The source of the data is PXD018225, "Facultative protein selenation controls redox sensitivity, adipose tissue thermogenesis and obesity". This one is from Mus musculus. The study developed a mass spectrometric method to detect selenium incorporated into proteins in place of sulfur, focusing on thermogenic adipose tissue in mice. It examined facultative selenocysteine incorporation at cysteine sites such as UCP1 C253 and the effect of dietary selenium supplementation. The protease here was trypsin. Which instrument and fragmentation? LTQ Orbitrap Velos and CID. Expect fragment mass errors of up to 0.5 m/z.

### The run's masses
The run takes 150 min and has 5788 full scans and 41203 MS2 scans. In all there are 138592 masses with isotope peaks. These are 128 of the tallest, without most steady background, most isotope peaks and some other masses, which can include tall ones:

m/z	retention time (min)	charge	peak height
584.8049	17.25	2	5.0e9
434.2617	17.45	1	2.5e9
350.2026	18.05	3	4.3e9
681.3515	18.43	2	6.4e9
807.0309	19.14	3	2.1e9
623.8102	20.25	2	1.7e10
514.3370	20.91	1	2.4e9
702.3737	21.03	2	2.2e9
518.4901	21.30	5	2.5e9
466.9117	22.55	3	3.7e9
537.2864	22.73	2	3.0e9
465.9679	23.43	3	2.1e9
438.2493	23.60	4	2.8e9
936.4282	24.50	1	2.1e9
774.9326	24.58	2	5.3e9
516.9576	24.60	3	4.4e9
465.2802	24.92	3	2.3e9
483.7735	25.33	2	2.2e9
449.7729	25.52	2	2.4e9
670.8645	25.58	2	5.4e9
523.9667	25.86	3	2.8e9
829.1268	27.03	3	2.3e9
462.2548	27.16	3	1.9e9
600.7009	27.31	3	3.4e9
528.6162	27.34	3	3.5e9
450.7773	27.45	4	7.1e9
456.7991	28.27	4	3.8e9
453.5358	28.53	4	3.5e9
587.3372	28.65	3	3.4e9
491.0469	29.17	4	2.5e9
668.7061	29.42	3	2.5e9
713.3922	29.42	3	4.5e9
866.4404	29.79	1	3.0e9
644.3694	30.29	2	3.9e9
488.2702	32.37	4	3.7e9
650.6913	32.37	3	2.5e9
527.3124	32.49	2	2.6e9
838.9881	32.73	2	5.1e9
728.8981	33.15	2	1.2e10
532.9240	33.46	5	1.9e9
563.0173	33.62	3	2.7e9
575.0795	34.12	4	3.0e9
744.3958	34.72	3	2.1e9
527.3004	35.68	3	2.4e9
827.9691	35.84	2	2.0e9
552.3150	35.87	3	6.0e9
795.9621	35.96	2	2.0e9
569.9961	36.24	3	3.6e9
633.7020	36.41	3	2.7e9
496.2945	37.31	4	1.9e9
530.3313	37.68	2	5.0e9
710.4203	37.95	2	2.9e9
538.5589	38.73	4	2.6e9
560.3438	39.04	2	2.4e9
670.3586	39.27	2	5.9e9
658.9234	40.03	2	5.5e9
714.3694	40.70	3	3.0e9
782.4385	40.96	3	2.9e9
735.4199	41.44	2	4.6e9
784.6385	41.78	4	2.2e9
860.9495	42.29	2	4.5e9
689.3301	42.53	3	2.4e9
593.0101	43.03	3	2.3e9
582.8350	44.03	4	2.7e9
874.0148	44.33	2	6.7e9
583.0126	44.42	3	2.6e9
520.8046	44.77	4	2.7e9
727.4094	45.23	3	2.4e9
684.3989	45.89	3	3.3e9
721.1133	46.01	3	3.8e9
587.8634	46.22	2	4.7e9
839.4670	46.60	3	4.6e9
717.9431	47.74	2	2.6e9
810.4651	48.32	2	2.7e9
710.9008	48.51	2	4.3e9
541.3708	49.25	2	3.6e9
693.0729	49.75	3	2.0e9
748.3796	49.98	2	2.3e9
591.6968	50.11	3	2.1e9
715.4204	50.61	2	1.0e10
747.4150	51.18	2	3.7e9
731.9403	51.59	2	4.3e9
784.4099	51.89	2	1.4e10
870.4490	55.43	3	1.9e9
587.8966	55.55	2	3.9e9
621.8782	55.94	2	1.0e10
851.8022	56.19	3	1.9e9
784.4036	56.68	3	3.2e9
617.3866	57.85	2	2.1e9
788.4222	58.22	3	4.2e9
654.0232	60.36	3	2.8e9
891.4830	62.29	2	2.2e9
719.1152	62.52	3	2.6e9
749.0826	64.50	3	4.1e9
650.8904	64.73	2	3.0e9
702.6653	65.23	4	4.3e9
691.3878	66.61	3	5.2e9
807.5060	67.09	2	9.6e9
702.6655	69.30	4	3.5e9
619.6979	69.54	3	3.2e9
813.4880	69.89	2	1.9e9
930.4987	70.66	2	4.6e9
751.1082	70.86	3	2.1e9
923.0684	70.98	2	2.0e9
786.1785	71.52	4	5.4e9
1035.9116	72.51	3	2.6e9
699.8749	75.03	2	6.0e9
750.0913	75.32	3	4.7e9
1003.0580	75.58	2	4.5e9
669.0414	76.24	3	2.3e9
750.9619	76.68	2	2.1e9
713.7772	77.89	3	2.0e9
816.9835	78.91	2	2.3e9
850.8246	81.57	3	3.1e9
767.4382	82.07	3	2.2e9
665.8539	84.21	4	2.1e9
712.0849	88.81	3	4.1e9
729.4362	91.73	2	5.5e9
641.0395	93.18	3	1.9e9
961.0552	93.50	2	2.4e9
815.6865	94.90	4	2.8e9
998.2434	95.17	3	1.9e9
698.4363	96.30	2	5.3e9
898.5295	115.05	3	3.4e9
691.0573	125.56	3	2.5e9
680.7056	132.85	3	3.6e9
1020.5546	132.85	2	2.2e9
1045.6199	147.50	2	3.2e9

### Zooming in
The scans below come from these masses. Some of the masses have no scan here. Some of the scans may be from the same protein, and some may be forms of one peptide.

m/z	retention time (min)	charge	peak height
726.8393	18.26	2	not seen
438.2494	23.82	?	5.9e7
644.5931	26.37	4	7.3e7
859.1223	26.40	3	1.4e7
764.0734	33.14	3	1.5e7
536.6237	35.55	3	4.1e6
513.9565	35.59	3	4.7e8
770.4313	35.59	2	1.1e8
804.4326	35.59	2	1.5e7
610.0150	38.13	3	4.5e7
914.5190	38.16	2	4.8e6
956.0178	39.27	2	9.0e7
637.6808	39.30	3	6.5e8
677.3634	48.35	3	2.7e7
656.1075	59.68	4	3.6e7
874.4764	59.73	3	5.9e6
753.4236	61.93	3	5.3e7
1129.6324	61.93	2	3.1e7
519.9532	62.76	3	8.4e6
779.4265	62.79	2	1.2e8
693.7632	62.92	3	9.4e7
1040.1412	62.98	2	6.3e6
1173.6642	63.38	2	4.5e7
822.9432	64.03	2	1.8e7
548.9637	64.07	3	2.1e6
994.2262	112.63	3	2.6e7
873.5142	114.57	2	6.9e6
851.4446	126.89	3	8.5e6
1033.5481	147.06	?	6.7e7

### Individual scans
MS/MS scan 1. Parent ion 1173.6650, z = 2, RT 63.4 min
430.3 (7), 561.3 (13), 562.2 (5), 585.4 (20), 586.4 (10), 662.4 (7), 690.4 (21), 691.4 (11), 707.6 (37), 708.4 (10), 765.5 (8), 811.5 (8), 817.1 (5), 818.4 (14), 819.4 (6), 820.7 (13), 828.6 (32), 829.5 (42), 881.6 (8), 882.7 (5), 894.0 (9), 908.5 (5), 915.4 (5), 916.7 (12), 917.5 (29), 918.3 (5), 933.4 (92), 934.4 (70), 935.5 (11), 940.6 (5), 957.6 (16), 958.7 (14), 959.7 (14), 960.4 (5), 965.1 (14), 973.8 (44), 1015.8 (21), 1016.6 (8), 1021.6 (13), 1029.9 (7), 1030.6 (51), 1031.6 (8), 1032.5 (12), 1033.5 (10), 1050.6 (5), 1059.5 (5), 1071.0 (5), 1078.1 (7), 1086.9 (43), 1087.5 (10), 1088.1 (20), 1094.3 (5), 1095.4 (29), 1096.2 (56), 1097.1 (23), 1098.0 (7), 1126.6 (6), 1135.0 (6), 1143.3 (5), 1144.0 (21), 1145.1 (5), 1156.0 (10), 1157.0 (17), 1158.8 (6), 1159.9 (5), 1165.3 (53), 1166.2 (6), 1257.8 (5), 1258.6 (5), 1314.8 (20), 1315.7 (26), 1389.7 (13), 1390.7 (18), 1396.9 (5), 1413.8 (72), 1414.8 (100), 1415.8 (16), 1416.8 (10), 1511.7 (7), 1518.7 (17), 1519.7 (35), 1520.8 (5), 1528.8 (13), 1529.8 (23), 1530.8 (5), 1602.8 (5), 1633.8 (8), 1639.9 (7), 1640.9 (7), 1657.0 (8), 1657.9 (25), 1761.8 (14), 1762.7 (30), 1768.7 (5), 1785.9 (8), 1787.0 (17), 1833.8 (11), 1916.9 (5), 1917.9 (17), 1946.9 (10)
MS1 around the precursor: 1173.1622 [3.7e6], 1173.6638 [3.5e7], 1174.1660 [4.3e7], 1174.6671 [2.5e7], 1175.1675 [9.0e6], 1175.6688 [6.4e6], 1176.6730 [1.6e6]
What each peak is: 585.4 [y5] | 828.6 [y7 +NE] | 957.6 [y8 +E] | 1314.8 [y9 +K[TMT6plex]] | 1413.8 [y10 +V] | 707.6 [y10^2] | 1528.8 [y11 +D] | 1657.0 [y12 +Q] | 829.5 [y12^2] | 1785.9 [y13 +E] | 1015.8 [y15^2 +LM] | 430.3 [b2 +[TMT6plex]-SL] | 561.3 [b3 +M] | 690.4 [b4 +E] | 818.4 [b5 +Q] | 933.4 [b6 +D] | 1032.5 [b7 +V] | 1389.7 [b8 +K[TMT6plex]] | 1518.7 [b9 +E] | 1761.8 [b11 +NE] | 973.8 [b13^2 +AL] | 1086.9 [b15^2 +LL] | 811.5 [y7-17] | 940.6 [y8-17] | 1396.9 [y10-17] | 1639.9 [y12-17] | 915.4 [b6-18] | 662.4 [a4] | 562.2 [b3 13C] | 586.4 [y5 13C] | 691.4 [b4 13C] | 819.4 [b5 13C] | 934.4 [b6 13C] | 1640.9 [y12-17 13C]
Interpretation: [TMT6plex]-SLMEQDVK[TMT6plex]ENEALLLR
Conf.: 99%
Protein: Fermitin family homolog 2 (Fermt2, Q8CIB5)

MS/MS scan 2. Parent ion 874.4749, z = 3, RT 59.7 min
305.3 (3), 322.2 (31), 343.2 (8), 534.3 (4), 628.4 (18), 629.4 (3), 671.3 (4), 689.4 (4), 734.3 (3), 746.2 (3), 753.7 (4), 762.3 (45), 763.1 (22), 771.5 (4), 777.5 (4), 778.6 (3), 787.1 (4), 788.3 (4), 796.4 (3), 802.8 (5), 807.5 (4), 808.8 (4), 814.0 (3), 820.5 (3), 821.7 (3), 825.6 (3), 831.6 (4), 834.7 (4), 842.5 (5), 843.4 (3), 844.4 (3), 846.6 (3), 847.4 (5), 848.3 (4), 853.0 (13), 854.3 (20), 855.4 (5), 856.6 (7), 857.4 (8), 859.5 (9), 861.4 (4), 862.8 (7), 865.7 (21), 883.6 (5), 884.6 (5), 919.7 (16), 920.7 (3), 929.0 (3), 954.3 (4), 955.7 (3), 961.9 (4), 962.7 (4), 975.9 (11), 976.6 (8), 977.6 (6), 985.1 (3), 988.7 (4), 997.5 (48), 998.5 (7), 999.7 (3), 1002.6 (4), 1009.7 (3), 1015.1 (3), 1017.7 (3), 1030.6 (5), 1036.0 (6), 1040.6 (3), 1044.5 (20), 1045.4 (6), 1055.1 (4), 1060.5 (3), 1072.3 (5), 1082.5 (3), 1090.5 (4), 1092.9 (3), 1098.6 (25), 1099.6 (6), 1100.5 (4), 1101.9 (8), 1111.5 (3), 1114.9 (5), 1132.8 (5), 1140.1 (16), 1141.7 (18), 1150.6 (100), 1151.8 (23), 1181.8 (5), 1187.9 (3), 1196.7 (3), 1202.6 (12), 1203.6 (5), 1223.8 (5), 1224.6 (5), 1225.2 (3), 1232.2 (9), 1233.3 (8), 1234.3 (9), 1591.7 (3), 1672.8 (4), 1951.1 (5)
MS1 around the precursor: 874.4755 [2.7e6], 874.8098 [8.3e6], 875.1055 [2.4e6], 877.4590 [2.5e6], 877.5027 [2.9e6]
What each peak is: 322.2 [y2 +FR] | 671.3 [y5 +HPD] | 762.3 [y13^2] | 961.9 [y17^2] | 997.5 [y18^2 +A] | 1055.1 [y19^2 +D] | 1090.5 [y20^2 +A] | 1140.1 [y21^2 +V] | 343.2 [b1 +[TMT6plex]-I] | 628.4 [b4 +VAD] | 1098.6 [b9] | 834.7 [b14^2] | 919.7 [b16^2 +VA] | 1951.1 [b17 +I] | 975.9 [b17^2] | 1044.5 [b18^2 +H] | 1150.6 [b20^2 +PD] | 1141.7 [b20-18^2] | 629.4 [b4 13C] | 1099.6 [b9 13C]
Interpretation: [TMT6plex]-IVADAANVDGRENLVAIHPDFR
Conf.: 99%
Protein: von Willebrand factor A domain-containing protein 8 (Vwa8, Q8CC88)

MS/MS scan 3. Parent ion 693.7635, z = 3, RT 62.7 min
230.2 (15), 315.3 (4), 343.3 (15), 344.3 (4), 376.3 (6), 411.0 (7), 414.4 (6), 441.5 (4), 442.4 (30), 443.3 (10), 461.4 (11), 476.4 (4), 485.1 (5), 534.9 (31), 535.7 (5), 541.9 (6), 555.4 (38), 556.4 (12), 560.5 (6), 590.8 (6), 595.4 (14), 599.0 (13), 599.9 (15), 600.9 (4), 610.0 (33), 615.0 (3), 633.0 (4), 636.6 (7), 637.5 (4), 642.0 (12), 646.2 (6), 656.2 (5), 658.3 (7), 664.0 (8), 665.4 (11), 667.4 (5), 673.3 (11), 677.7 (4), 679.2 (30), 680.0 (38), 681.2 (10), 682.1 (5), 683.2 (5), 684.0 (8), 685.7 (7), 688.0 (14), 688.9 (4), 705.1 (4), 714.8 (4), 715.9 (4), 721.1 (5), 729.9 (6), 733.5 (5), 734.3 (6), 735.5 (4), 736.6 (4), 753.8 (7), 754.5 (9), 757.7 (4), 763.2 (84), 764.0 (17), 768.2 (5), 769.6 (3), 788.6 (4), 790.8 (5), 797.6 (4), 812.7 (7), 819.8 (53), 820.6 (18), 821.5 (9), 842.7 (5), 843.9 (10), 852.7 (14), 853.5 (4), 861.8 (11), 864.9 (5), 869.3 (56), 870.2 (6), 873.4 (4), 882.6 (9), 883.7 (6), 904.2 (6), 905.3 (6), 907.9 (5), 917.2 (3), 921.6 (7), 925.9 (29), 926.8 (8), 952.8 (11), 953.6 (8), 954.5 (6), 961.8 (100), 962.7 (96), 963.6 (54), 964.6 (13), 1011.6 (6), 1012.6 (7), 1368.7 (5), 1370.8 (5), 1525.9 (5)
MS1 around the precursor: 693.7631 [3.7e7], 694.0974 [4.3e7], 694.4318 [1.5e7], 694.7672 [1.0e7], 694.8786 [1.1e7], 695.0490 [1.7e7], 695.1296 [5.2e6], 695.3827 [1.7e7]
What each peak is: 376.3 [y1 +K[TMT6plex]] | 733.5 [y2 +K[TMT6plex]] | 921.6 [y4 +TS] | 461.4 [y4^2] | 534.9 [y5^2 +F] | 664.0 [y7^2 +EE] | 763.2 [y9^2 +PT] | 819.8 [y10^2 +L] | 869.3 [y11^2 +V] | 343.3 [b1 +[TMT6plex]-L] | 442.4 [b2 +V] | 555.4 [b3 +L] | 882.6 [b6 +PTE] | 1011.6 [b7 +E] | 852.7 [b11^2] | 315.3 [a1] | 414.4 [a2] | 843.9 [b11-18^2 or b11-17^2] | 688.0 [precursor-18^3] | 443.3 [b2 13C] | 556.4 [b3 13C] | 883.7 [b6 13C]
Interpretation: [TMT6plex]-LVLPTEEFTSK[TMT6plex]K[TMT6plex]
Conf.: 99%
Protein: von Willebrand factor A domain-containing protein 8 (Vwa8, Q8CC88)

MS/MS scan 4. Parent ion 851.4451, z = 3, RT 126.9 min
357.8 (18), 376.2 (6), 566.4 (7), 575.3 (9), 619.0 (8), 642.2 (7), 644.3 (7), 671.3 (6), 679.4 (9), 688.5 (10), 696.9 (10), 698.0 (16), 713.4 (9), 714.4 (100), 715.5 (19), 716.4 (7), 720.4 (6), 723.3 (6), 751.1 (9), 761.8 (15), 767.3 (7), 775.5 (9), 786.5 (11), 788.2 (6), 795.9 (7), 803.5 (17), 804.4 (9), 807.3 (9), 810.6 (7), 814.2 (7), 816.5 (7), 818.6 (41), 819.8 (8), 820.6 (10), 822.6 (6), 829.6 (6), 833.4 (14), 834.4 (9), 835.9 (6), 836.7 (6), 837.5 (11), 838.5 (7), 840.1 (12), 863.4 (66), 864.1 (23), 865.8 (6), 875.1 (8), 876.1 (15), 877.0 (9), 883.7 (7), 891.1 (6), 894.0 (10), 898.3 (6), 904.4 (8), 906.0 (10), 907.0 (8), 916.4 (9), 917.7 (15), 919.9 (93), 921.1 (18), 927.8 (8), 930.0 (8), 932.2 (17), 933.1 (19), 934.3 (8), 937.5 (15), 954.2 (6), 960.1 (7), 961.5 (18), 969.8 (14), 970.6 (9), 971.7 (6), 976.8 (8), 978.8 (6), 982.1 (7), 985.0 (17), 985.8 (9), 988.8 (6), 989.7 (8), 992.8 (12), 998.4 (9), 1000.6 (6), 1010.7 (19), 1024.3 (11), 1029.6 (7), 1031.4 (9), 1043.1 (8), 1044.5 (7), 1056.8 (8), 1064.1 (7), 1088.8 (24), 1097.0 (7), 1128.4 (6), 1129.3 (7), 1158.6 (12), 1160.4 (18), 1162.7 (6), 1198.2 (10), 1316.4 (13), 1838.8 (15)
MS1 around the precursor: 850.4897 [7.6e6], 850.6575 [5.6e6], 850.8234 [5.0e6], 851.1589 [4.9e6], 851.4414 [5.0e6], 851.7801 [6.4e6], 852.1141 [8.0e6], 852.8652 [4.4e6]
What each peak is: 376.2 [y1 +K[TMT6plex]] | 714.4 [y4 +PQL] | 357.8 [y4^2] | 619.0 [y9^2] | 696.9 [y10^2 +R] | 818.6 [y12^2 +GW] | 876.1 [y13^2 +D] | 713.4 [y17^3] | 1162.7 [y18^2 +W] | 775.5 [y18^3] | 671.3 [b5] | 1160.4 [b9] | 1316.4 [b10 +R] | 863.4 [b14^2] | 1838.8 [b15 +I] | 919.9 [b15^2] | 715.5 [y4 13C]
Interpretation: C[Nethylmaleimide]WAQGMDGWRPLQAIPQLK[TMT6plex]
Conf.: 99%
Protein: DnaJ heat shock protein family (Hsp40) member C13 (Dnajc13, D4AFX7)

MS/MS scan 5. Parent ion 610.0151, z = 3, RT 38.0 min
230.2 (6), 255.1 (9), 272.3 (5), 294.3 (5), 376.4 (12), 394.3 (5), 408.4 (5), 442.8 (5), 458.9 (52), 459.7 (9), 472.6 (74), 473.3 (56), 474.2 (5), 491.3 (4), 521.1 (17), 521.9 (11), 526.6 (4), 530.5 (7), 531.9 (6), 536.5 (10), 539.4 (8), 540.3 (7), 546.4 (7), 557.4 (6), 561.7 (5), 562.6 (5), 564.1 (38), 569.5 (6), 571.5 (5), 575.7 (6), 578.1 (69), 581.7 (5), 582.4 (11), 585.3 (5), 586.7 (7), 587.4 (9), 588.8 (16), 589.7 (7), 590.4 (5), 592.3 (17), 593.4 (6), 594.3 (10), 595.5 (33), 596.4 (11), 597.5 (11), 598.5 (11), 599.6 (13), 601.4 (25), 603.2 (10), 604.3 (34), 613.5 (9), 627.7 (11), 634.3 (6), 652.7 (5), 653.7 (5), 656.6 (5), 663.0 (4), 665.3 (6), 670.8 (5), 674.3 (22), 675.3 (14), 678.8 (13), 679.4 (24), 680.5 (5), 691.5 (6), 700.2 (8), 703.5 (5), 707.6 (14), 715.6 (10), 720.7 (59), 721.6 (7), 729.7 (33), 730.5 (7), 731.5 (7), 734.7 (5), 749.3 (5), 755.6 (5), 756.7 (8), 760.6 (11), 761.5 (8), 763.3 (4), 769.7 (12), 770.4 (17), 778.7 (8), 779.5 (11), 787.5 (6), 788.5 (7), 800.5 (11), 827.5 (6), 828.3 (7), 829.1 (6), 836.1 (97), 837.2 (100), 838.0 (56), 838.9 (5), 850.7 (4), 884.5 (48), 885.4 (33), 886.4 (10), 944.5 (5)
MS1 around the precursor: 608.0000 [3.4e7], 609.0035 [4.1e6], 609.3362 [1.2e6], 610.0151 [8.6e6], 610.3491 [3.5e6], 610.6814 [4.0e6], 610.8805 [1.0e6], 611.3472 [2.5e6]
What each peak is: 272.3 [y2 +PR] | 603.2 [y5 +MTV] | 674.3 [y6 +A] | 884.5 [y8 +PI] | 442.8 [y8^2] | 587.4 [b1 +[TMT6plex]-K[TMT6plex]] | 944.5 [b3 +C[Nethylmaleimide]E] | 473.3 [b3^2] | 578.1 [b5^2 +PI] | 613.5 [b6^2 +A] | 678.8 [b7^2 +M] | 729.7 [b8^2 +T] | 255.1 [y2-17] | 604.3 [precursor-18^3] | 885.4 [y8 13C]
Interpretation: [TMT6plex]-K[TMT6plex]C[Nethylmaleimide]EPIAMTVPR
Conf.: 99%
Protein: Coronin-1A (Coro1a, O89053)

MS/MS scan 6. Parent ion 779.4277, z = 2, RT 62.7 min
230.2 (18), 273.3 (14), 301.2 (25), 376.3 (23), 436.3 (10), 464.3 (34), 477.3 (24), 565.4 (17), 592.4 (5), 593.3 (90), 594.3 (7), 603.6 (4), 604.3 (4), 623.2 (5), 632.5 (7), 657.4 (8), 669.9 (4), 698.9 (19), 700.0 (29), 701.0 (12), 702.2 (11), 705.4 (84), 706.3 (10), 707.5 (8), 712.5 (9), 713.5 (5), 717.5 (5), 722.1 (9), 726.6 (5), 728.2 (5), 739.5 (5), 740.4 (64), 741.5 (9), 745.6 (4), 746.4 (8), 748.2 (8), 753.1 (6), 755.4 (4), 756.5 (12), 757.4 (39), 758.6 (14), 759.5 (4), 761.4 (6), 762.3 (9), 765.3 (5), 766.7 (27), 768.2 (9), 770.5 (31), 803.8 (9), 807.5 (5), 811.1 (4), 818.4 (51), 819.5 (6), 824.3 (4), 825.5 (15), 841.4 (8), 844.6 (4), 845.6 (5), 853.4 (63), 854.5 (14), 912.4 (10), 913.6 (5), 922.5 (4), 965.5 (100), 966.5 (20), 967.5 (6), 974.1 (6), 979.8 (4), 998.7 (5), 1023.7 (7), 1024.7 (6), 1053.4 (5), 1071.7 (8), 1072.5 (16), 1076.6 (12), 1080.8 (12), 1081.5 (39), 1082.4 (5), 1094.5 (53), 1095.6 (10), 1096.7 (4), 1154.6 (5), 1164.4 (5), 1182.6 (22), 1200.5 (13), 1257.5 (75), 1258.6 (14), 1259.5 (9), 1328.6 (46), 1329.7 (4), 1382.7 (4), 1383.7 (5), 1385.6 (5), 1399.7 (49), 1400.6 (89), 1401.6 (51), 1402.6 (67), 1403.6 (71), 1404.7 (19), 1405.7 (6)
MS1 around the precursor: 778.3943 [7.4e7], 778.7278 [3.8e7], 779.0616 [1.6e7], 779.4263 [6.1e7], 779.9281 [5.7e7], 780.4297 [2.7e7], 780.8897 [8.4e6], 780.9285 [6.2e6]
What each peak is: 376.3 [y1 +K[TMT6plex]] | 477.3 [y2 +T] | 705.4 [y3 +C[Nethylmaleimide]] | 818.4 [y4 +L] | 965.5 [y5 +F] | 1094.5 [y6 +E] | 1257.5 [y7 +Y] | 301.2 [b1 +[TMT6plex]-A] | 464.3 [b2 +Y] | 593.3 [b3 +E] | 740.4 [b4 +F] | 853.4 [b5 +L] | 1081.5 [b6 +C[Nethylmaleimide]] | 1182.6 [b7 +T] | 1076.6 [y6-18] | 1164.4 [b7-18] | 273.3 [a1] | 436.3 [a2] | 565.4 [a3] | 1154.6 [a7] | 770.5 [precursor-18^2] | 594.3 [b3 13C] | 706.3 [y3 13C] | 741.5 [b4 13C] | 819.5 [y4 13C] | 854.5 [b5 13C] | 966.5 [y5 13C] | 1082.4 [b6 13C] | 1095.6 [y6 13C] | 1258.6 [y7 13C]
Interpretation: [TMT6plex]-AYEFLC[Nethylmaleimide]TK[TMT6plex]
Conf.: 99%
Protein: DnaJ heat shock protein family (Hsp40) member C13 (Dnajc13, D4AFX7)

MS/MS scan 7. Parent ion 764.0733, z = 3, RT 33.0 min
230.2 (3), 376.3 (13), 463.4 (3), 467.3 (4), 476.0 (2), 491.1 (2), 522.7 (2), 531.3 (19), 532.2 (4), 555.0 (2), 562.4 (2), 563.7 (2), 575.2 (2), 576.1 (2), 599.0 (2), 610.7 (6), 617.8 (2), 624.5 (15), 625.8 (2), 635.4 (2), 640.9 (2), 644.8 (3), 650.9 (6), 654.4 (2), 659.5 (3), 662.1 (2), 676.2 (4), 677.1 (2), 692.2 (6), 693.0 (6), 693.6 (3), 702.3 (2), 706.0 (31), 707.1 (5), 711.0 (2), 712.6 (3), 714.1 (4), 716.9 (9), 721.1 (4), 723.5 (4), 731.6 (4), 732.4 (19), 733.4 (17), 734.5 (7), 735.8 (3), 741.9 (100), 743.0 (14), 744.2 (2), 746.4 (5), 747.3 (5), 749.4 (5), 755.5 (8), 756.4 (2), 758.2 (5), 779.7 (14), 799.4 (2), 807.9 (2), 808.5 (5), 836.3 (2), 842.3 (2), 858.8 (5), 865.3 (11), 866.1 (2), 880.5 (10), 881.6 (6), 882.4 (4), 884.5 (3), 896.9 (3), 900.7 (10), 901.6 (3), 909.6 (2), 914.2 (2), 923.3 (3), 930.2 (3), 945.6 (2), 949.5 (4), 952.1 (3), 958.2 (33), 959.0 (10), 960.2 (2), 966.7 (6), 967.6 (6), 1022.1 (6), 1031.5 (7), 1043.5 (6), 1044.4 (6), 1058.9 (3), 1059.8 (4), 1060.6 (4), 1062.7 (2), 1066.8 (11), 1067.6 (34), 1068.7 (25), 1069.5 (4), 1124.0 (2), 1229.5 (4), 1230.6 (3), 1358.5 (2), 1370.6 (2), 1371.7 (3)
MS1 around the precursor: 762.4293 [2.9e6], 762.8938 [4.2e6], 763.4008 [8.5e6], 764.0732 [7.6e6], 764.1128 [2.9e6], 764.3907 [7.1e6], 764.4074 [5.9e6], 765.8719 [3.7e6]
What each peak is: 376.3 [y1 +K[TMT6plex]] | 562.4 [y3 +AD] | 880.5 [y6 +FGN] | 1229.5 [y8 +WY] | 966.7 [y12^2] | 575.2 [b3 +[TMT6plex]-ESE] | 531.3 [b5^2 +K[TMT6plex]E] | 624.5 [b6^2 +W] | 706.0 [b7^2 +Y] | 779.7 [b8^2 +F] | 807.9 [b9^2 +G] | 865.3 [b10^2 +N] | 900.7 [b11^2 +A] | 958.2 [b12^2 +D] | 881.6 [y6 13C] | 1230.6 [y8 13C]
Interpretation: [TMT6plex]-ESEK[TMT6plex]EWYFGNADK[TMT6plex]
Conf.: 99%
Protein: DnaJ heat shock protein family (Hsp40) member C13 (Dnajc13, D4AFX7)

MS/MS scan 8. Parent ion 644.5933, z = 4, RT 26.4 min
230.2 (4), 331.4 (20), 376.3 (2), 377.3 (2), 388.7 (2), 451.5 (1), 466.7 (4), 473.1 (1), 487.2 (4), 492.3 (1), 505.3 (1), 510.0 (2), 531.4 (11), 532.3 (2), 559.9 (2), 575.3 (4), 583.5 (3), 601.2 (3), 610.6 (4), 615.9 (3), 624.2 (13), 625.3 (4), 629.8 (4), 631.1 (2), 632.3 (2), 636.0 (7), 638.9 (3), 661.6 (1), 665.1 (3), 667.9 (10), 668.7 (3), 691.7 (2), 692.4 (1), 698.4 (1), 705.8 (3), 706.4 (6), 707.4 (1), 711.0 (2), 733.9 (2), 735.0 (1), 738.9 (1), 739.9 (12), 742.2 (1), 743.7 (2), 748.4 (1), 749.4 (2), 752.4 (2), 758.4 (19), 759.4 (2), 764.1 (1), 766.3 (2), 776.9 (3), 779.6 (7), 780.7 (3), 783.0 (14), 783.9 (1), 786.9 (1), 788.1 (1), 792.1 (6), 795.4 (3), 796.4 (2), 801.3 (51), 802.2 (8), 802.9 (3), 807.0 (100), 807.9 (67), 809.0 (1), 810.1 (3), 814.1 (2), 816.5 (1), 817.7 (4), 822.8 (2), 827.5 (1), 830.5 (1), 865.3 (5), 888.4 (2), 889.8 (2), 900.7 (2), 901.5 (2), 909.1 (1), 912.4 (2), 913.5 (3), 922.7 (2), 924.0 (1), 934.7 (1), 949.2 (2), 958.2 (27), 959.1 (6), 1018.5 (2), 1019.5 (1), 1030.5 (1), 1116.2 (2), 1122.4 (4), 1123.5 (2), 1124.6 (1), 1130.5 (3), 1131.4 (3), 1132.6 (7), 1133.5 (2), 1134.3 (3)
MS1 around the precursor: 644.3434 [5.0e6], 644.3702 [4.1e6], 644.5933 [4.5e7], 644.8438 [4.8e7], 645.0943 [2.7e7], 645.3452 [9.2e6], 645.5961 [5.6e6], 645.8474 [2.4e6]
Against scan 7, the neutral mass is about 285.15 Da heavier. Recurring here: scan 7's b3, b5^2, b6^2, b8^2, b11^2 and b12^2.
What each peak is: 1018.5 [y7] | 583.5 [y8^2 +F] | 665.1 [y9^2 +Y] | 667.9 [y12^3 +K[TMT6plex]EW] | 739.9 [y14^3 +SE] | 575.3 [b3 +[TMT6plex]-ESE] | 531.4 [b5^2 +K[TMT6plex]E] | 624.2 [b6^2 +W] | 779.6 [b8^2 +YF] | 900.7 [b11^2 +GNA] | 958.2 [b12^2 +D] | 801.3 [b14^3 +K[TMT6plex]E] | 331.4 [y3^2 or a1] | 1019.5 [y7 13C]
Interpretation: [TMT6plex]-ESEK[TMT6plex]EWYFGNADK[TMT6plex]ER
Conf.: 99%
Protein: DnaJ heat shock protein family (Hsp40) member C13 (Dnajc13, D4AFX7)

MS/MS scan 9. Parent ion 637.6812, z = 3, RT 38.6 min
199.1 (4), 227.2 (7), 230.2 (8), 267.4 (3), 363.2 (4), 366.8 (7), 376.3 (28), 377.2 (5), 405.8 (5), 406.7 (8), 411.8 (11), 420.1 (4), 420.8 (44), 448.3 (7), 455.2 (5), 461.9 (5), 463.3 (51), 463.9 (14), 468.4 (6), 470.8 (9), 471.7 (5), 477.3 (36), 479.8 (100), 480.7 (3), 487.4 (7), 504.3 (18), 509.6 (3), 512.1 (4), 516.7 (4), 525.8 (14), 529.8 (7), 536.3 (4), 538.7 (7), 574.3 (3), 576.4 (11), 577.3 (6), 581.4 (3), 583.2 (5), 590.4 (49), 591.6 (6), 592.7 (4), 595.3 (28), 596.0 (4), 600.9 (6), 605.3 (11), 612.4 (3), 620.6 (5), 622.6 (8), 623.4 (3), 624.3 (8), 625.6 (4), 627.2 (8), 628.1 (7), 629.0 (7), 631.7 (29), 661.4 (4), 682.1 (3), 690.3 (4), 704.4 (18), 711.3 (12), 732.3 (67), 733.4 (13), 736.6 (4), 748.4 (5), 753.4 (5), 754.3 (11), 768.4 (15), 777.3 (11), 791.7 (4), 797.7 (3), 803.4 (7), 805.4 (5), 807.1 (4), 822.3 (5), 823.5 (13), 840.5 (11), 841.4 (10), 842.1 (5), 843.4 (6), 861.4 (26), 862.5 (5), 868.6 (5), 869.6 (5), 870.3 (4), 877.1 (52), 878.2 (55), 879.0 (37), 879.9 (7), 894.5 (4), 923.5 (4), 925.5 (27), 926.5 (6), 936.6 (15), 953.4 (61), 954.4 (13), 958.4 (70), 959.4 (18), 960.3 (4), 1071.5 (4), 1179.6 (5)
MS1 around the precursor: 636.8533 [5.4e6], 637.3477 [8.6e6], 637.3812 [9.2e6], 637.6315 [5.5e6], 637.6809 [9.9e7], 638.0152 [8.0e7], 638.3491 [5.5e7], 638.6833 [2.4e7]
What each peak is: 376.3 [y1 +K[TMT6plex]] | 504.3 [y2 +Q] | 732.3 [y3 +C[Nethylmaleimide]] | 861.4 [y4 +E] | 958.4 [y5 +P] | 479.8 [y5^2] | 1071.5 [y6 +I] | 536.3 [y6^2] | 661.4 [y8^2 +YS] | 753.4 [b4] | 840.5 [b5 +S] | 420.8 [b5^2] | 953.4 [b6 +I] | 477.3 [b6^2] | 525.8 [b7^2 +P] | 1179.6 [b8 +E] | 704.4 [b9^2 +C[Nethylmaleimide]] | 843.4 [y4-18] | 470.8 [y5-18^2] | 411.8 [b5-18^2] | 590.4 [b8^2 or b3] | 631.7 [precursor-18^3] | 733.4 [y3 13C] | 862.5 [y4 13C] | 954.4 [b6 13C] | 959.4 [y5 13C]
Interpretation: [TMT6plex]-FRGYSIPEC[Nethylmaleimide]QK[TMT6plex]
Conf.: 99%
Protein: Citrate synthase, mitochondrial (Cs, Q9CZU6)

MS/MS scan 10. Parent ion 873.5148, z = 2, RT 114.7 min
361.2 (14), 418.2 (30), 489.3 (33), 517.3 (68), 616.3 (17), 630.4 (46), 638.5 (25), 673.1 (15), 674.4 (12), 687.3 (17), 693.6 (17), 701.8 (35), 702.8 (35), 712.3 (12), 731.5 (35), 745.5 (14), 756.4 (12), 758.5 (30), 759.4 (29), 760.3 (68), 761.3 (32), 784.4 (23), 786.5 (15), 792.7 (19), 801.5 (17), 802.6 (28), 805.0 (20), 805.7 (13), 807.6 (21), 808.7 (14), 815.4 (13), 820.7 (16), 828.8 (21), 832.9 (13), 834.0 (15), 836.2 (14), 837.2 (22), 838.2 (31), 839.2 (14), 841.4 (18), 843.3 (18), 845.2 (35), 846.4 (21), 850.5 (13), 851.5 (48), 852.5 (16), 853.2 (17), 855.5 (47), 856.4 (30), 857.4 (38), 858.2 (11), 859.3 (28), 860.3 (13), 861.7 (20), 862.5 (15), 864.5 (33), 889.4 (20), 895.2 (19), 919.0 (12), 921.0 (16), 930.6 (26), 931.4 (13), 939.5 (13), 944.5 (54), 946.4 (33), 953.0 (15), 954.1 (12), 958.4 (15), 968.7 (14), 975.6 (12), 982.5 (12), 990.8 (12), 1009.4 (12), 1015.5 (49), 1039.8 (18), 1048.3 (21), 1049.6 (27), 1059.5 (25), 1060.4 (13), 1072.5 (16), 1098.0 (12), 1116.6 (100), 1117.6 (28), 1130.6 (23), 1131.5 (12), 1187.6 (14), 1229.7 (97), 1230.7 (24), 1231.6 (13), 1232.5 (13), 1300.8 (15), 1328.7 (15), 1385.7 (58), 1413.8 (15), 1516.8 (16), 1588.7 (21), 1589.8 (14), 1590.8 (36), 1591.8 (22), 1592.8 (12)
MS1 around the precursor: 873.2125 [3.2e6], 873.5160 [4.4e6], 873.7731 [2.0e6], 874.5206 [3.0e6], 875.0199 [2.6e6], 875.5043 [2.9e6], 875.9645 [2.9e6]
What each peak is: 616.3 [y6] | 687.3 [y7 +A] | 857.4 [y9 +GL] | 944.5 [y10 +S] | 1015.5 [y11 +A] | 1116.6 [y12 +T] | 1229.7 [y13 +I] | 1328.7 [y14 +V] | 1385.7 [y15 +G] | 693.6 [y15^2] | 361.2 [b1 +[TMT6plex]-M] | 418.2 [b2 +G] | 517.3 [b3 +V] | 630.4 [b4 +I] | 731.5 [b5 +T] | 802.6 [b6 +A] | 889.4 [b7 +S] | 946.4 [b8 +G] | 1059.5 [b9 +L] | 1130.6 [b10 +A] | 1187.6 [b11 +G] | 1300.8 [b12 +L] | 1413.8 [b13 +L] | 784.4 [b6-18] | 489.3 [a3] | 864.5 [precursor-18^2] | 858.2 [y9 13C] | 1060.4 [b9 13C] | 1117.6 [y12 13C] | 1131.5 [b10 13C] | 1230.7 [y13 13C]
Interpretation: [TMT6plex]-MGVITASGLAGLLSAR
Conf.: 99%
Protein: MICOS complex subunit Mic27 (Apool, Q78IK4)

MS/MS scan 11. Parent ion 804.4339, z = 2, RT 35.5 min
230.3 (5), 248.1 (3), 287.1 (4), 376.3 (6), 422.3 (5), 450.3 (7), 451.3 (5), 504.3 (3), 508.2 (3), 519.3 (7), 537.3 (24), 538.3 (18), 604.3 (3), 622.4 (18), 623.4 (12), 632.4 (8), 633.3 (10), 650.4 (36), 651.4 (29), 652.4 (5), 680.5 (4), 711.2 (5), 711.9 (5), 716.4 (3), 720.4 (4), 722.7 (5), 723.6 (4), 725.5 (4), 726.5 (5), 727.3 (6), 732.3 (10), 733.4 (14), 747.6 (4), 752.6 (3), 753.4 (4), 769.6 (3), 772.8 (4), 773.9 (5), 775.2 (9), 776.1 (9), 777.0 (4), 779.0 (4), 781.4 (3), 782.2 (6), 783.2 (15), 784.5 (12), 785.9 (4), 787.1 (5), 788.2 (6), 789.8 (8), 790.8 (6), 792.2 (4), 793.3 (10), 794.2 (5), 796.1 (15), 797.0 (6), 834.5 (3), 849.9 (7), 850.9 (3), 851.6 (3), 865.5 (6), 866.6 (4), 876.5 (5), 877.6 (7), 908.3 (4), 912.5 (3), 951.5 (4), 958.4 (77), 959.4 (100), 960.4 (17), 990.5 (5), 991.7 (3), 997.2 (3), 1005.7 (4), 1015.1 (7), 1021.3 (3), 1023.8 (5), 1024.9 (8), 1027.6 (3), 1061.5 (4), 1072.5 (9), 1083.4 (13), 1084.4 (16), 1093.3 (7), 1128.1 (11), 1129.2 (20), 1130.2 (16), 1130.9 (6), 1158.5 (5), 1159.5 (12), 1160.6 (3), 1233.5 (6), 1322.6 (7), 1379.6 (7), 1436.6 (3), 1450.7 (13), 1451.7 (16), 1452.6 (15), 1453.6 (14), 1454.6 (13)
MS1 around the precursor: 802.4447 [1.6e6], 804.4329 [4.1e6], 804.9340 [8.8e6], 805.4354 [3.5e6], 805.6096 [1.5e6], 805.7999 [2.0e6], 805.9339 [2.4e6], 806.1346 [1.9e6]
Compared with scan 9, this peptide measures about 303.17 Da lighter. The peaks in common include that scan's y1, y2, y3 and y5. Moved by the same mass: scan 9's b4 to 450.3 (b2 here), b5 to 537.3 (b3 here), b6 to 650.4 (b4 here), b8 to 876.5 (b6 here).
What each peak is: 376.3 [y1 +K[TMT6plex]] | 504.3 [y2 +Q] | 732.3 [y3 +C[Nethylmaleimide]] | 958.4 [y5 +PE] | 1158.5 [y7 +SI] | 287.1 [b1 +[TMT6plex]-G] | 450.3 [b2 +Y] | 537.3 [b3 +S] | 650.4 [b4 +I] | 747.6 [b5 +P] | 876.5 [b6 +E] | 519.3 [b3-18] | 632.4 [b4-18] | 622.4 [a4]
Interpretation: [TMT6plex]-GYSIPEC[Nethylmaleimide]QK[TMT6plex]
Conf.: 99%
Protein: Citrate synthase, mitochondrial (Cs, Q9CZU6)

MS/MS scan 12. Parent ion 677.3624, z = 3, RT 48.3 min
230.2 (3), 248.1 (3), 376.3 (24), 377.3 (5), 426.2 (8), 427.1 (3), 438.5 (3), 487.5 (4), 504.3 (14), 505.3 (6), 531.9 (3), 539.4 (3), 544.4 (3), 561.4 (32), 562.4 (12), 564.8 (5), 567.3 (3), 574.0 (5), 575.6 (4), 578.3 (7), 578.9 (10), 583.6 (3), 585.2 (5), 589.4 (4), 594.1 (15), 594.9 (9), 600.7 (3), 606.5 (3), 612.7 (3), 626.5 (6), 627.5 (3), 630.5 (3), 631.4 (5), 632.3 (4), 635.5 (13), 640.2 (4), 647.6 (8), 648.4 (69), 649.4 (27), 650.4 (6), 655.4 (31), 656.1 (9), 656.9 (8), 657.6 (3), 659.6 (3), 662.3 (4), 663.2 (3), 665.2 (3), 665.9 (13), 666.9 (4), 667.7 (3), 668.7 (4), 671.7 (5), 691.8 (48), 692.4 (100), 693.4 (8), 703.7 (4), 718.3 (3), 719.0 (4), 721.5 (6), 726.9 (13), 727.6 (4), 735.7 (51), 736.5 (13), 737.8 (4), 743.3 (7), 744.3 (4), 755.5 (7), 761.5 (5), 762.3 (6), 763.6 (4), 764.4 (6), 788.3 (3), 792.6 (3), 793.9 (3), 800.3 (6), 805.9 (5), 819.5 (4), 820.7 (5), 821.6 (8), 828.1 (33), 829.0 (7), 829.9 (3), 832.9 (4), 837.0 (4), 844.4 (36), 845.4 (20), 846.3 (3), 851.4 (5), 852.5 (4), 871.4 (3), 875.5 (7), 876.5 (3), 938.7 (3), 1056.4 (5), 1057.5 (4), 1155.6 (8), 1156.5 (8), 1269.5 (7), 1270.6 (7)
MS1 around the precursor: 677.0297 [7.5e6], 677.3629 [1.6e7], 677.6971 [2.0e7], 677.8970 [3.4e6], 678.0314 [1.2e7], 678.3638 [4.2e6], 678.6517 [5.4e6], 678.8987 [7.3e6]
What each peak is: 376.3 [y1 +K[TMT6plex]] | 504.3 [y2 +Q] | 561.4 [y3 +G] | 648.4 [y4 +S] | 761.5 [y5 +I] | 875.5 [y6 +N] | 594.1 [y9^2 +PDV] | 743.3 [b4] | 844.4 [b5 +T] | 1056.4 [b7 +PD] | 1155.6 [b8 +V] | 1269.5 [b9 +N] | 691.8 [b10^2 +I] | 735.7 [b11^2 +S] | 828.1 [b13^2 +GQ] | 544.4 [y3-17] | 631.4 [y4-17] | 635.5 [b9^2 or y10-18^2] | 377.3 [y1 13C] | 505.3 [y2 13C] | 562.4 [y3 13C] | 649.4 [y4 13C] | 744.3 [b4 13C] | 845.4 [b5 13C] | 876.5 [y6 13C] | 1057.5 [b7 13C]
Interpretation: [TMT6plex]-GC[Nethylmaleimide]EVTPDVNISGQK[TMT6plex]
Conf.: 99%
Protein: Fermitin family homolog 2 (Fermt2, Q8CIB5)

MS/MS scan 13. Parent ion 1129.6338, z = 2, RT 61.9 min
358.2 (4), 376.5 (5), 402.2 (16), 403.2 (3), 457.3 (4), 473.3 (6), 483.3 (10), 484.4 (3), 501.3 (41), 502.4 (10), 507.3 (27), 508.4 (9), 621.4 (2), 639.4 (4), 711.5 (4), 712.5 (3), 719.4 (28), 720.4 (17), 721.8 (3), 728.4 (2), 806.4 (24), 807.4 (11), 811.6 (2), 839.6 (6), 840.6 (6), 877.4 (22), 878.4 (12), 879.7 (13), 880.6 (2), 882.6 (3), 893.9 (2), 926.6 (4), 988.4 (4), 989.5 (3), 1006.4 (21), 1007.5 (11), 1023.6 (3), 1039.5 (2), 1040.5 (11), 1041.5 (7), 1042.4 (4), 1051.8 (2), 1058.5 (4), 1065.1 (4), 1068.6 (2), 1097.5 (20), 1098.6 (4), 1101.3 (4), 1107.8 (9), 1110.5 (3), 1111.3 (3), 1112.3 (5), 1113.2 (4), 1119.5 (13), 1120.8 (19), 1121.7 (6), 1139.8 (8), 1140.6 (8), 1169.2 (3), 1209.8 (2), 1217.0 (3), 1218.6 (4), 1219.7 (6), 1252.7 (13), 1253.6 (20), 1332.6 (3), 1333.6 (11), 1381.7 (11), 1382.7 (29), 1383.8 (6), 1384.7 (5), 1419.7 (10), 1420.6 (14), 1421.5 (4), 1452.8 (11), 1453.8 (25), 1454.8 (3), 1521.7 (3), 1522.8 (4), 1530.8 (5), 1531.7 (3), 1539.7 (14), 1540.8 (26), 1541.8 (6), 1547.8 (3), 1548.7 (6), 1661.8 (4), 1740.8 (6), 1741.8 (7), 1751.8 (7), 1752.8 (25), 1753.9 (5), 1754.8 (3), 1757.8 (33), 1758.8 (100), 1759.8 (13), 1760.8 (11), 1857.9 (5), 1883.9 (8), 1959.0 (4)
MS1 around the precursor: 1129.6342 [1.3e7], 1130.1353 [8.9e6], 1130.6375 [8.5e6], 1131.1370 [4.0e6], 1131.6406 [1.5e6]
What each peak is: 507.3 [y2 +MK[TMT6plex]] | 719.4 [y4 +PD] | 806.4 [y5 +S] | 877.4 [y6 +A] | 1006.4 [y7 +E] | 1119.5 [y8 +I] | 1218.6 [y9 +V] | 1332.6 [y10 +N] | 1419.7 [y11 +S] | 1547.8 [y12 +Q] | 1757.8 [y14 +PL] | 879.7 [y14^2] | 402.2 [b2 +[TMT6plex]-AT] | 501.3 [b3 +V] | 711.5 [b5 +PL] | 839.6 [b6 +Q] | 926.6 [b7 +S] | 1040.5 [b8 +N] | 1252.7 [b10 +VI] | 1381.7 [b11 +E] | 1452.8 [b12 +A] | 1539.7 [b13 +S] | 1751.8 [b15 +PD] | 358.2 [y1-18] | 988.4 [y7-18] | 1530.8 [y12-17] | 1740.8 [y14-17] | 483.3 [b3-18] | 1023.6 [b8-17] | 1521.7 [b13-18] | 1522.8 [b13-17] | 473.3 [a3] | 811.6 [a6] | 1120.8 [precursor-18^2] | 403.2 [b2 13C] | 484.4 [b3-18 13C] | 502.4 [b3 13C] | 508.4 [y2 13C] | 720.4 [y4 13C] | 807.4 [y5 13C] | 878.4 [y6 13C] | 1007.5 [y7 13C] | 1041.5 [b8 13C] | 1531.7 [y12-17 13C] | 1741.8 [y14-17 13C]
Interpretation: [TMT6plex]-ATVPLQSNVIEASPDMK[TMT6plex]
Conf.: 99%
Protein: DnaJ heat shock protein family (Hsp40) member C13 (Dnajc13, D4AFX7)

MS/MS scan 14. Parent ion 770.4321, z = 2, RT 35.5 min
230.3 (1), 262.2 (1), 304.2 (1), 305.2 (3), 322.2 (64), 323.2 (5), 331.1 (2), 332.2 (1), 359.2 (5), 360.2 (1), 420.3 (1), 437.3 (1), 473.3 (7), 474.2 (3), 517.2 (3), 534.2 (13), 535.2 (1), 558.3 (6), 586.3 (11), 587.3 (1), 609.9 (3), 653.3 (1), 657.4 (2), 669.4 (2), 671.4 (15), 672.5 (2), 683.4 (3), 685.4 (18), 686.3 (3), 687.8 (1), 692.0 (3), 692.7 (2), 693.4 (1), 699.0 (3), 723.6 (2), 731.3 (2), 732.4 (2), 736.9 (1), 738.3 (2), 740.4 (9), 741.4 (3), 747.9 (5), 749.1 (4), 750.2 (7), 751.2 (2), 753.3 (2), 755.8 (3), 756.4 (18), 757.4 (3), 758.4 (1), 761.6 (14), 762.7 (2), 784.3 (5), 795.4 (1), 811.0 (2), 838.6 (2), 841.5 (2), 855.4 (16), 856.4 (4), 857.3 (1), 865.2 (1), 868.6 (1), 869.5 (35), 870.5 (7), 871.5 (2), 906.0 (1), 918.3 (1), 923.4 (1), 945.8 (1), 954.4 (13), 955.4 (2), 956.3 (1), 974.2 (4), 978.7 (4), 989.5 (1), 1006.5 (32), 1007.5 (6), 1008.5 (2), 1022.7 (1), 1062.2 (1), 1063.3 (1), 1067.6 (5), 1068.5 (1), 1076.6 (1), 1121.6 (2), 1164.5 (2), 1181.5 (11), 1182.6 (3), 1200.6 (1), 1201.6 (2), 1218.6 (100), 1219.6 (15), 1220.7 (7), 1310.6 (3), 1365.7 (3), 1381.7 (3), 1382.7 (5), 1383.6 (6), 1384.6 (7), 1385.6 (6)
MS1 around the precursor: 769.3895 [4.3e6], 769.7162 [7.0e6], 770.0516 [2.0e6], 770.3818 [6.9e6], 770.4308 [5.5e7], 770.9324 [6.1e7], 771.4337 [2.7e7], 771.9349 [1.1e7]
Compared with scan 2, this peptide measures about 1081.55 Da lighter. Recurring here: scan 2's y2 and y5. Shifted by that mass: that scan's b17 to 869.5 (b6 here).
What each peak is: 322.2 [y2 +FR] | 534.2 [y4 +PD] | 671.4 [y5 +H] | 784.3 [y6 +I] | 855.4 [y7 +A] | 954.4 [y8 +V] | 1067.6 [y9 +L] | 1181.5 [y10 +N] | 359.2 [b1 +[TMT6plex]-E] | 473.3 [b2 +N] | 586.3 [b3 +L] | 685.4 [b4 +V] | 756.4 [b5 +A] | 869.5 [b6 +I] | 1006.5 [b7 +H] | 1218.6 [b9 +PD] | 1365.7 [b10 +F] | 305.2 [y2-17] | 517.2 [y4-17] | 738.3 [b5-18] | 558.3 [a3] | 657.4 [a4] | 761.6 [precursor-18^2] | 360.2 [b1 13C] | 535.2 [y4 13C] | 587.3 [b3 13C] | 672.5 [y5 13C] | 686.3 [b4 13C] | 757.4 [b5 13C] | 856.4 [y7 13C] | 870.5 [b6 13C] | 955.4 [y8 13C] | 1007.5 [b7 13C] | 1068.5 [y9 13C] | 1182.6 [y10 13C] | 1219.6 [b9 13C]
Interpretation: [TMT6plex]-ENLVAIHPDFR
Conf.: 99%
Protein: von Willebrand factor A domain-containing protein 8 (Vwa8, Q8CC88)

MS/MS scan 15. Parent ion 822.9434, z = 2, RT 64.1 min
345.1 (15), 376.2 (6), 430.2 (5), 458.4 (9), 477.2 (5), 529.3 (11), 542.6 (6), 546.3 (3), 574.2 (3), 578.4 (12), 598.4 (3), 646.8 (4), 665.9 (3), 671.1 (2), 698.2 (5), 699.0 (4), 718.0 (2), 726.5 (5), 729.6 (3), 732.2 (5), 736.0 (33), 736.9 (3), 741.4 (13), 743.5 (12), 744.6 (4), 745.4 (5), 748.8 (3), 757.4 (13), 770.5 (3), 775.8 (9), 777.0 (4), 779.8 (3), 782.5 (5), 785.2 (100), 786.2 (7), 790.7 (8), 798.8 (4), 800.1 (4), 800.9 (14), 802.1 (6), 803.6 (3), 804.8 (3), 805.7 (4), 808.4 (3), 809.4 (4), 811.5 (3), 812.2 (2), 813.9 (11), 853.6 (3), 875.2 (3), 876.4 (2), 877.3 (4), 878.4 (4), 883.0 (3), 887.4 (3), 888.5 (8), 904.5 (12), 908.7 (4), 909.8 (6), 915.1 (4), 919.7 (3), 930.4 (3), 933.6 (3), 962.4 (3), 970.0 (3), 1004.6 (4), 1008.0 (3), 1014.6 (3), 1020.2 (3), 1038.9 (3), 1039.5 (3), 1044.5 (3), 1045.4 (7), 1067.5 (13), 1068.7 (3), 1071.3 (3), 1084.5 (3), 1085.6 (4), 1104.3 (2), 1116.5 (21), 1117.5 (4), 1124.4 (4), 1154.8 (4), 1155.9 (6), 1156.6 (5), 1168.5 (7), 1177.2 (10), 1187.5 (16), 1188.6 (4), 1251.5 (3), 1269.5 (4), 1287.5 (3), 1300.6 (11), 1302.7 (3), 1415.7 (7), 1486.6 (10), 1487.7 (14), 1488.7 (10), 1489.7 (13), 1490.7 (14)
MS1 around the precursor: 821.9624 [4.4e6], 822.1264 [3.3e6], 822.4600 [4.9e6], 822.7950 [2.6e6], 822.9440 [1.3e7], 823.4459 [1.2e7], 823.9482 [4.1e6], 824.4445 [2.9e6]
What each peak is: 376.2 [y1 +K[TMT6plex]] | 578.4 [y3 +TT] | 741.4 [y4 +Y] | 888.5 [y5 +F] | 1116.5 [y6 +C[Nethylmaleimide]] | 1187.5 [y7 +A] | 1300.6 [y8 +L] | 345.1 [b1 +[TMT6plex]-D] | 458.4 [b2 +L] | 529.3 [b3 +A] | 757.4 [b4 +C[Nethylmaleimide]] | 904.5 [b5 +F] | 1067.5 [b6 +Y] | 1168.5 [b7 +T] | 1251.5 [b8-18] | 1039.5 [a6] | 813.9 [precursor-18^2] | 1117.5 [y6 13C] | 1188.6 [y7 13C]
Interpretation: [TMT6plex]-DLAC[Nethylmaleimide]FYTTK[TMT6plex]
Conf.: 99%
Protein: DnaJ heat shock protein family (Hsp40) member C13 (Dnajc13, D4AFX7)

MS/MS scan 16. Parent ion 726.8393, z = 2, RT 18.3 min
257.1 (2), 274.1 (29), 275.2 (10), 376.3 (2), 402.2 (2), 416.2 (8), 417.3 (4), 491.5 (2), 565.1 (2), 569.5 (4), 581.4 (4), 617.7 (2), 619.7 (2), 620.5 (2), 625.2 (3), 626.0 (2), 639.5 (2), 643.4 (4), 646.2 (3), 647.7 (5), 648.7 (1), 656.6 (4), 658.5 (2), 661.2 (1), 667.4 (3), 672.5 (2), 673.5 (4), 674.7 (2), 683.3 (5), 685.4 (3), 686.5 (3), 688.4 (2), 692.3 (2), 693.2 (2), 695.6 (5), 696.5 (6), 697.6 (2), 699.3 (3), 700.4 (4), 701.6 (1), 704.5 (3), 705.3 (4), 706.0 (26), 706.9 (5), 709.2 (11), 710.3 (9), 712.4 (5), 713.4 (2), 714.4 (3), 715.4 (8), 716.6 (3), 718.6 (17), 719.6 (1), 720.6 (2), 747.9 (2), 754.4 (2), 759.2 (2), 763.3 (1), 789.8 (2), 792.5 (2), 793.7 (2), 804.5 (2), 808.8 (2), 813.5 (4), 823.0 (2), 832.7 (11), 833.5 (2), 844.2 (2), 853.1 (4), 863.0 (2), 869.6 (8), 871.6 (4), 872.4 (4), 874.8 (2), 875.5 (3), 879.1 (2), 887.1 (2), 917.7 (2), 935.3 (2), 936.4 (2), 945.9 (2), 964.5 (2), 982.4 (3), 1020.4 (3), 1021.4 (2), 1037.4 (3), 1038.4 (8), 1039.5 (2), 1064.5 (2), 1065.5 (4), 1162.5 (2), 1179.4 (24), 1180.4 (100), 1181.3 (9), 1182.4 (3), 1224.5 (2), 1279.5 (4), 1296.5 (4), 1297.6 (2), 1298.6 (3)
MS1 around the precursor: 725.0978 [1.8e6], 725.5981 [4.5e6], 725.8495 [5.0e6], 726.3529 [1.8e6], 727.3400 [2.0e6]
What each peak is: 274.1 [y2 +VR] | 1037.4 [y7] | 416.2 [b2 +[TMT6plex]-AD] | 1179.4 [b7] | 257.1 [y2-17] | 1020.4 [y7-17] | 754.4 [b4-18] | 1021.4 [y7-17 13C]
Interpretation: [TMT6plex]-ADQC[Nethylmaleimide]YEDVR
Conf.: 90%
Protein: Coronin-1A (Coro1a, O89053)

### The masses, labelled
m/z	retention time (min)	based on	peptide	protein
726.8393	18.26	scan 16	[TMT6plex]-ADQC[Nethylmaleimide]YEDVR	Coro1a
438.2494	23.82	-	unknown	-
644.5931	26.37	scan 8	[TMT6plex]-ESEK[TMT6plex]EWYFGNADK[TMT6plex]ER	Dnajc13
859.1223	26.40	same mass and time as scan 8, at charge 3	[TMT6plex]-ESEK[TMT6plex]EWYFGNADK[TMT6plex]ER	Dnajc13
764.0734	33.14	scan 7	[TMT6plex]-ESEK[TMT6plex]EWYFGNADK[TMT6plex]	Dnajc13
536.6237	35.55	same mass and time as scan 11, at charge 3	[TMT6plex]-GYSIPEC[Nethylmaleimide]QK[TMT6plex]	Cs
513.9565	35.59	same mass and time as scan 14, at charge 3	[TMT6plex]-ENLVAIHPDFR	Vwa8
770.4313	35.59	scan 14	[TMT6plex]-ENLVAIHPDFR	Vwa8
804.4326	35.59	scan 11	[TMT6plex]-GYSIPEC[Nethylmaleimide]QK[TMT6plex]	Cs
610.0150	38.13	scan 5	[TMT6plex]-K[TMT6plex]C[Nethylmaleimide]EPIAMTVPR	Coro1a
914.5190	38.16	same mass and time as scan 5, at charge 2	[TMT6plex]-K[TMT6plex]C[Nethylmaleimide]EPIAMTVPR	Coro1a
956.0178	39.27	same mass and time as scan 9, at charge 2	[TMT6plex]-FRGYSIPEC[Nethylmaleimide]QK[TMT6plex]	Cs
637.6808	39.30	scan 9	[TMT6plex]-FRGYSIPEC[Nethylmaleimide]QK[TMT6plex]	Cs
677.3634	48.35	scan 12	[TMT6plex]-GC[Nethylmaleimide]EVTPDVNISGQK[TMT6plex]	Fermt2
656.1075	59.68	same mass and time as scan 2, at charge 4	[TMT6plex]-IVADAANVDGRENLVAIHPDFR	Vwa8
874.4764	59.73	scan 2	[TMT6plex]-IVADAANVDGRENLVAIHPDFR	Vwa8
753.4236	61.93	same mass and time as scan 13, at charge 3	[TMT6plex]-ATVPLQSNVIEASPDMK[TMT6plex]	Dnajc13
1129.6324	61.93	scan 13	[TMT6plex]-ATVPLQSNVIEASPDMK[TMT6plex]	Dnajc13
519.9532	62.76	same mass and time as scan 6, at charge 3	[TMT6plex]-AYEFLC[Nethylmaleimide]TK[TMT6plex]	Dnajc13
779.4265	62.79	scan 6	[TMT6plex]-AYEFLC[Nethylmaleimide]TK[TMT6plex]	Dnajc13
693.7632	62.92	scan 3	[TMT6plex]-LVLPTEEFTSK[TMT6plex]K[TMT6plex]	Vwa8
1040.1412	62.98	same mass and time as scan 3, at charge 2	[TMT6plex]-LVLPTEEFTSK[TMT6plex]K[TMT6plex]	Vwa8
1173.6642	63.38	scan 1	[TMT6plex]-SLMEQDVK[TMT6plex]ENEALLLR	Fermt2
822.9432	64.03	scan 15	[TMT6plex]-DLAC[Nethylmaleimide]FYTTK[TMT6plex]	Dnajc13
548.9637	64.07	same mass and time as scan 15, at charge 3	[TMT6plex]-DLAC[Nethylmaleimide]FYTTK[TMT6plex]	Dnajc13
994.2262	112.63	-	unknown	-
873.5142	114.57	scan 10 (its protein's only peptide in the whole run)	[TMT6plex]-MGVITASGLAGLLSAR	Apool (rests on one peptide)
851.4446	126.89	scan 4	C[Nethylmaleimide]WAQGMDGWRPLQAIPQLK[TMT6plex]	Dnajc13
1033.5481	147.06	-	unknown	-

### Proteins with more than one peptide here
- Scans 1 and 12: 2 peptides of Fermitin family homolog 2 (Fermt2, Q8CIB5). These scans cover residues 258-273 and 425-438 of its 680 residues.
- Scans 2, 3 and 14: 3 peptides of von Willebrand factor A domain-containing protein 8 (Vwa8, Q8CC88). These scans cover residues 876-897 and 1204-1215 of its 1905 residues.
- Scans 4, 6, 7, 8, 13 and 15: 6 peptides of DnaJ heat shock protein family (Hsp40) member C13 (Dnajc13, D4AFX7). These scans cover residues 9-17, 958-974, 976-990, 1014-1032 and 1354-1361 of its 2248 residues.
- Scans 5 and 16: 2 peptides of Coronin-1A (Coro1a, O89053). These scans cover residues 21-29 and 344-354 of its 461 residues.
- Scans 9 and 11: 2 peptides of Citrate synthase, mitochondrial (Cs, Q9CZU6). These scans cover residues 93-103 of its 464 residues.